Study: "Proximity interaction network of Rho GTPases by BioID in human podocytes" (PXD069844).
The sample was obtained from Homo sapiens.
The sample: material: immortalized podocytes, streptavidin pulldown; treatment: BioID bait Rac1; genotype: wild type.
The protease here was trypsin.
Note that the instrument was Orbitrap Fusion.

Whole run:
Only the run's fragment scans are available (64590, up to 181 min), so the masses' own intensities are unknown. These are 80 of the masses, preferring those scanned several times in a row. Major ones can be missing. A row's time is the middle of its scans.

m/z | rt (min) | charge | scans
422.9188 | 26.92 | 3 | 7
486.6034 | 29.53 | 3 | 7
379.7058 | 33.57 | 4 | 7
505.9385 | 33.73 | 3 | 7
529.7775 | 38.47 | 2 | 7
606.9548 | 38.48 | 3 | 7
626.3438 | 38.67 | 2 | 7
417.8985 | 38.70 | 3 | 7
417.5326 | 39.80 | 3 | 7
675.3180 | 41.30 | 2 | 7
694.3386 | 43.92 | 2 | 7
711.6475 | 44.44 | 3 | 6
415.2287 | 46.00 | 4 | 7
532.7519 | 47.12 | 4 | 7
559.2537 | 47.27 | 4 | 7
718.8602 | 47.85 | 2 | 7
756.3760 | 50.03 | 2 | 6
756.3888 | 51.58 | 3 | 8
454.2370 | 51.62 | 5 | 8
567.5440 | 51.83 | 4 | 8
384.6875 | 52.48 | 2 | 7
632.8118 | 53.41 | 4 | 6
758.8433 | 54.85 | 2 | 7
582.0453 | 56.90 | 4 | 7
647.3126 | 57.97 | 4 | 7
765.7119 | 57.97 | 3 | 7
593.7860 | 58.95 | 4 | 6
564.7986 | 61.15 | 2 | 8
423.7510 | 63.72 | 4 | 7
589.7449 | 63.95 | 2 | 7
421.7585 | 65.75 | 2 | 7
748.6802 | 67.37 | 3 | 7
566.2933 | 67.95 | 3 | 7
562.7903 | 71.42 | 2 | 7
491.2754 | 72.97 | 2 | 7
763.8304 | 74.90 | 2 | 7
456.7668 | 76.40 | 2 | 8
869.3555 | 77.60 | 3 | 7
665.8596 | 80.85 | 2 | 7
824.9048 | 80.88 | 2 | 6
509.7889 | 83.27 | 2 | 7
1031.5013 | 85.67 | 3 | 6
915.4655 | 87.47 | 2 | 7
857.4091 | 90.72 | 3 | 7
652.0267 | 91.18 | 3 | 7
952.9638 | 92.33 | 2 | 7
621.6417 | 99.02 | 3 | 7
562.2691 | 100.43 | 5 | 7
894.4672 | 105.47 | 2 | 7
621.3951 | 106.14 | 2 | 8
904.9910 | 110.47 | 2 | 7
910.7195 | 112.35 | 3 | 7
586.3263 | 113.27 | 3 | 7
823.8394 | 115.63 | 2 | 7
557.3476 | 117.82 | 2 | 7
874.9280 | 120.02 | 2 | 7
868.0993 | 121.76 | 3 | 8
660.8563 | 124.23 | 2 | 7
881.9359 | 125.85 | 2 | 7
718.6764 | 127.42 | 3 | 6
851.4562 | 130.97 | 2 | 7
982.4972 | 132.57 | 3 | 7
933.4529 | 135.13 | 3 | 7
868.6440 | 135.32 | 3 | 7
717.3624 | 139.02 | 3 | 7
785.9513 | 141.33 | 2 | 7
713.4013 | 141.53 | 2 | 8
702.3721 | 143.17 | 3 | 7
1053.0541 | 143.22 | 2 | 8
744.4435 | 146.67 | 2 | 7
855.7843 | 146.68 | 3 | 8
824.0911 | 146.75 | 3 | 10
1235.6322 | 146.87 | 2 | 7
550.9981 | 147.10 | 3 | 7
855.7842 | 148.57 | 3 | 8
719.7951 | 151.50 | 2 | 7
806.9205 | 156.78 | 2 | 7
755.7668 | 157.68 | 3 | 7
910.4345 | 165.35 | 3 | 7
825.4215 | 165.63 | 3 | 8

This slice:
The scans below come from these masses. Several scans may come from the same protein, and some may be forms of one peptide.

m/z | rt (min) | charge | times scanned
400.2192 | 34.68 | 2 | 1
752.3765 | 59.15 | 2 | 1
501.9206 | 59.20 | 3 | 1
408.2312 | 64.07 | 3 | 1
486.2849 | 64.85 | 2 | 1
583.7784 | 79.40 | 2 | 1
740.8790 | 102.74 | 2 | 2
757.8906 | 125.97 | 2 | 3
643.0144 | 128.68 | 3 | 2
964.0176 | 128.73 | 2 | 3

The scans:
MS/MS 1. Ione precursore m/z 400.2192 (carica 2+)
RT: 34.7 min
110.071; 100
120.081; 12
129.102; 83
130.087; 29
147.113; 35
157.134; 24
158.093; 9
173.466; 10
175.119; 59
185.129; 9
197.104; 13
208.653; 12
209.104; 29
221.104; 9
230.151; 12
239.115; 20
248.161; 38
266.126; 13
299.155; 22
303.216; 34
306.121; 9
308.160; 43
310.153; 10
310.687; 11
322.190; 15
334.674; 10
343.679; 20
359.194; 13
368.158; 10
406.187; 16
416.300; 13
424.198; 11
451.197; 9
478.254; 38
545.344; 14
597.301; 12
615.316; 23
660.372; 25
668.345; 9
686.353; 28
Peaks accounted for: imm. H = 110.07, y1-18 = 129.10, y1-17 = 130.09, y1 = 147.11, a2 = 157.13, b2 = 185.13, AH internal = 209.10, HT-18 internal = 221.10, y2-18 = 230.15, HT internal = 239.12, y2 = 248.16, y5-18^2 = 299.16, y5^2 = 308.16, AHT internal = 310.15, b3 = 322.19, y6-18^2 = 334.67, y6^2 = 343.68, y3-18 = 359.19, HTE internal = 368.16, y4 = 478.25, y5-18 = 597.30, y5 = 615.32, y6-18 = 668.35, y6 = 686.35
Match: IAHTETK (98%)

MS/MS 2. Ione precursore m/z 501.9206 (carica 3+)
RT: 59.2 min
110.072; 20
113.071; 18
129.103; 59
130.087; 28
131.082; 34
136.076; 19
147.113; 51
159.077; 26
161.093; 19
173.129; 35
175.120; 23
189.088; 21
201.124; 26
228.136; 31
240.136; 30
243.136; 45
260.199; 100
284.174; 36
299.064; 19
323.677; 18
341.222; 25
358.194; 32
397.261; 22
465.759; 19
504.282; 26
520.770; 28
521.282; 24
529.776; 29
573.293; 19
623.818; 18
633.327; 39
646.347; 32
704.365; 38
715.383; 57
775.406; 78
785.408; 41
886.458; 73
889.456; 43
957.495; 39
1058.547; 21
Peaks accounted for: imm. H = 110.07, y1-18 = 129.10, y1-17 = 130.09, a2 = 131.08, y1 = 147.11, b2 = 159.08, b3-18 = 240.14, y2 = 284.17, VQL internal = 341.22, y3 = 397.26, y9-18^2 = 520.77, y9^2 = 529.78, y10^2 = 573.29, y11^2 = 623.82, y6 = 785.41, y7 = 886.46, y8 = 957.50, y9 = 1058.55
Match: GTVTSTATC[Carboxymethyl]VQLHK (99%)

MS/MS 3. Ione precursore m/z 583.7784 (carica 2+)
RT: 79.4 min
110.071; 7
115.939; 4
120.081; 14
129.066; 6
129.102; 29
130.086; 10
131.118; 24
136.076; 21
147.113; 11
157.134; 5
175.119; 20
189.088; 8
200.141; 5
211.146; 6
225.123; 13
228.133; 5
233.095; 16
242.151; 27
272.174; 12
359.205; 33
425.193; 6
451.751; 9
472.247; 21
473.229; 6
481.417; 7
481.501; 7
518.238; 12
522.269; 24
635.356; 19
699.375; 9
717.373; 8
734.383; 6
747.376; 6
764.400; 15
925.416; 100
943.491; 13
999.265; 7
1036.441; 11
Peaks accounted for: imm. Y = 136.08, y1 = 175.12, b2-17 = 225.12, b2 = 242.15, y3 = 359.21, y8-18^2 = 518.24, y4 = 522.27, y5 = 635.36, y6-17 = 747.38, y6 = 764.40, y7 = 925.42, y8-17 = 1036.44
Match: LQC[Carboxymethyl]ELYPSR (99%)

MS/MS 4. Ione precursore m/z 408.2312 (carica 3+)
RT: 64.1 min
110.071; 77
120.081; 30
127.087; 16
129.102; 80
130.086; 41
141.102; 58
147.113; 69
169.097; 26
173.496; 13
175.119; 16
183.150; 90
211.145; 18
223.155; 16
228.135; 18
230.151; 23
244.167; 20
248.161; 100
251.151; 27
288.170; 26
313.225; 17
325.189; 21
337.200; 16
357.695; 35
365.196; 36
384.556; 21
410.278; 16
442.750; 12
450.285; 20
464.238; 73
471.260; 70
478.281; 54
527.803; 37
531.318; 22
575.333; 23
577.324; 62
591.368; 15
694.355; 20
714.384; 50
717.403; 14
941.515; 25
Peaks accounted for: imm. H = 110.07, y1-18 = 129.10, y1-17 = 130.09, a2 = 141.10, y1 = 147.11, b2 = 169.10, PL-28 internal = 183.15, PL internal = 211.15, IH-28 internal = 223.16, LGG internal = 228.14, y2-18 = 230.15, y2 = 248.16, IH internal = 251.15, PLGG internal = 325.19, y6^2 = 357.70, GGIH internal = 365.20, y11^3 = 384.56, y8^2 = 442.75, y4 = 464.24, y9^2 = 471.26, y10^2 = 527.80, PLGGIH internal = 575.33, y5 = 577.32, y6 = 714.38, y9 = 941.52
Match: APLGGIHISETK (99%)

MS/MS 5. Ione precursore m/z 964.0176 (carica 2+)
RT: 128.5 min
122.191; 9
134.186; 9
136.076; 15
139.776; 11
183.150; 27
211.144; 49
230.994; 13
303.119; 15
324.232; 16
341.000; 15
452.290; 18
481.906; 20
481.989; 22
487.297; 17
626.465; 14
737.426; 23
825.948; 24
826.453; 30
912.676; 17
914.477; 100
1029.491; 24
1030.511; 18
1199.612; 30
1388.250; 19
Peaks accounted for: imm. Y = 136.08, IPL internal = 324.23, PLIQ internal = 452.29, b4 = 487.30, y15^2 = 825.95, y15^2+i = 826.45, y8 = 914.48, y11 = 1199.61
Match: YIPLIQGIDPSLQAENR (90%)

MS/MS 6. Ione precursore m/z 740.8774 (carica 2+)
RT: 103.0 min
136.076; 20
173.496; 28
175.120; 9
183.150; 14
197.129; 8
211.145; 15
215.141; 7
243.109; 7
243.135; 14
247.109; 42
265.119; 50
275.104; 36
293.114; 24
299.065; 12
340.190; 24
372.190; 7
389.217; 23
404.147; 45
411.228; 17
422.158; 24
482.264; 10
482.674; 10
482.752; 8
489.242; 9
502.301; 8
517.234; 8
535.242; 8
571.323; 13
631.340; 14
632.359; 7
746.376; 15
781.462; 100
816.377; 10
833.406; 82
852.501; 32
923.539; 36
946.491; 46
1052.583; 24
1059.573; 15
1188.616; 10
Peaks accounted for: y1 = 175.12, PLE internal = 340.19, PLEA internal = 411.23, PLEAA internal = 482.26, y5 = 571.32, y7 = 781.46, y8 = 852.50, y9 = 923.54, y10 = 1052.58
Match: GC[Carboxymethyl]PLEAAPLPAEVR (90%)
Likely co-fragmented peptide: EYELLSDELNQK [z=2] - b2 = 293.11, y3 = 389.22, b3 = 422.16, y4 = 502.30, b4 = 535.24, y6 = 746.38, y7 = 833.41, y8 = 946.49, y9 = 1059.57, y10 = 1188.62

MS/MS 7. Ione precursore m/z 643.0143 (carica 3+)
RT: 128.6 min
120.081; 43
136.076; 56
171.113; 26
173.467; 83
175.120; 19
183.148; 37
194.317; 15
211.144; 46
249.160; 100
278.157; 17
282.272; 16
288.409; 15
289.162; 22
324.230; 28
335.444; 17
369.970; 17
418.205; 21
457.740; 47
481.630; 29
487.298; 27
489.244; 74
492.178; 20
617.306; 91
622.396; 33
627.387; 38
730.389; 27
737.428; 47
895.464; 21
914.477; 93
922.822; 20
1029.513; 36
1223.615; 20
Peaks accounted for: imm. Y = 136.08, GI internal = 171.11, y1 = 175.12, IP-28 internal = 183.15, IP internal = 211.14, a2 = 249.16, y2 = 289.16, IPL internal = 324.23, y3 = 418.21, y8^2 = 457.74, b4 = 487.30, y4 = 489.24, y5 = 617.31, PLIQGI internal = 622.40, y6 = 730.39, y8 = 914.48, y9 = 1029.51
Match: YIPLIQGIDPSLQAENR (99%)

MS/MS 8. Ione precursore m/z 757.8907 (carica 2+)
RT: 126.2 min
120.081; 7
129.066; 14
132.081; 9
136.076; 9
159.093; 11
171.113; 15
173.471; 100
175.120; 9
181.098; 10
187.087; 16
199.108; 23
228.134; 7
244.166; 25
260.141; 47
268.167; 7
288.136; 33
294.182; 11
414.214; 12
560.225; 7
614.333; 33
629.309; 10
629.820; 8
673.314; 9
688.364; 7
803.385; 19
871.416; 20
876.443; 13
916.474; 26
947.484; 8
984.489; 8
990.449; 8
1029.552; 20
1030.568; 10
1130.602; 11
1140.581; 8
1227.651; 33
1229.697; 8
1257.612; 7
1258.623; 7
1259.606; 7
Peaks accounted for: imm. W = 159.09, PT-28 internal = 171.11, PT-18 internal = 181.10, PT internal = 199.11, y2 = 244.17, a2 = 260.14, b2 = 288.14, y11^2 = 614.33, y6 = 688.36, y7 = 803.39, y8 = 916.47, y9 = 1029.55, y10 = 1130.60, y11 = 1227.65
Match: TWPTILDTDDIPK (99%)

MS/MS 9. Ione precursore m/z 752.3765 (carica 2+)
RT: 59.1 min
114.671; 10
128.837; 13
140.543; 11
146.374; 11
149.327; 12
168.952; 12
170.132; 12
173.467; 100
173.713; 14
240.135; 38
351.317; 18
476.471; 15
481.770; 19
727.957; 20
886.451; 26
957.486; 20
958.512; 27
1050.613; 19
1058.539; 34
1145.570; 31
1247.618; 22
The same neutral mass as scan 2, at another charge and at about the same time. Recurring here: that scan's y7, y8 and y9.
Peaks accounted for: b3-18 = 240.14, y7 = 886.45, y8 = 957.49, y9 = 1058.54, y10 = 1145.57
Match: GTVTSTATC[Carboxymethyl]VQLHK (90%)

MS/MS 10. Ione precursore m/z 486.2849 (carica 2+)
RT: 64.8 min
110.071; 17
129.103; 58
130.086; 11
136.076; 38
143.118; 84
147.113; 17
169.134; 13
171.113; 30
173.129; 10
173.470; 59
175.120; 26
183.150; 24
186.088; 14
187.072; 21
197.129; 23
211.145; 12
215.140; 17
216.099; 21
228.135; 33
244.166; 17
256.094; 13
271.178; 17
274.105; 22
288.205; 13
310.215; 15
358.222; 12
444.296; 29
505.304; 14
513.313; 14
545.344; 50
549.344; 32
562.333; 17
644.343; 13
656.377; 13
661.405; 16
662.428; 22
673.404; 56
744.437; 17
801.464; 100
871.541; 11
Peaks accounted for: a2 = 143.12, b2 = 171.11, y1 = 175.12, b3 = 228.14, y2-17 = 271.18, y2 = 288.21, y4 = 444.30, y5 = 545.34, y6-17 = 656.38, y6 = 673.40, y7 = 744.44, y8 = 801.46
Match: GLGAQTGVLR (99%)

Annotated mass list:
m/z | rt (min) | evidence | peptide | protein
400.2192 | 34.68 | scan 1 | IAHTETK | DIP2A
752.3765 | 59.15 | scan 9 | GTVTSTATC[Carboxymethyl]VQLHK | DIP2A
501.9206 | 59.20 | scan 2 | GTVTSTATC[Carboxymethyl]VQLHK | DIP2A
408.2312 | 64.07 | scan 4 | APLGGIHISETK | DIP2A
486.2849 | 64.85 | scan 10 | GLGAQTGVLR | DIP2A
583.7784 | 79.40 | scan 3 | LQC[Carboxymethyl]ELYPSR | DIP2A (or a close relative)
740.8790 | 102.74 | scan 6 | GC[Carboxymethyl]PLEAAPLPAEVR | DIP2A
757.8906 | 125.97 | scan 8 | TWPTILDTDDIPK | DIP2A
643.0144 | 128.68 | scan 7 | YIPLIQGIDPSLQAENR | DIP2A
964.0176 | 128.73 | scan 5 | YIPLIQGIDPSLQAENR | DIP2A

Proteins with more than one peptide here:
- Scans 1, 2, 3, 4, 5, 6, 7, 8, 9 and 10: 8 peptides of Disco-interacting protein 2 homolog A (DIP2A, Q14689). These scans cover residues 5-18, 49-65, 903-914, 1011-1024, 1122-1134, 1181-1189, 1257-1266 and 1372-1378 of its 1571 residues. 1 of the peptides could also come from a close relative.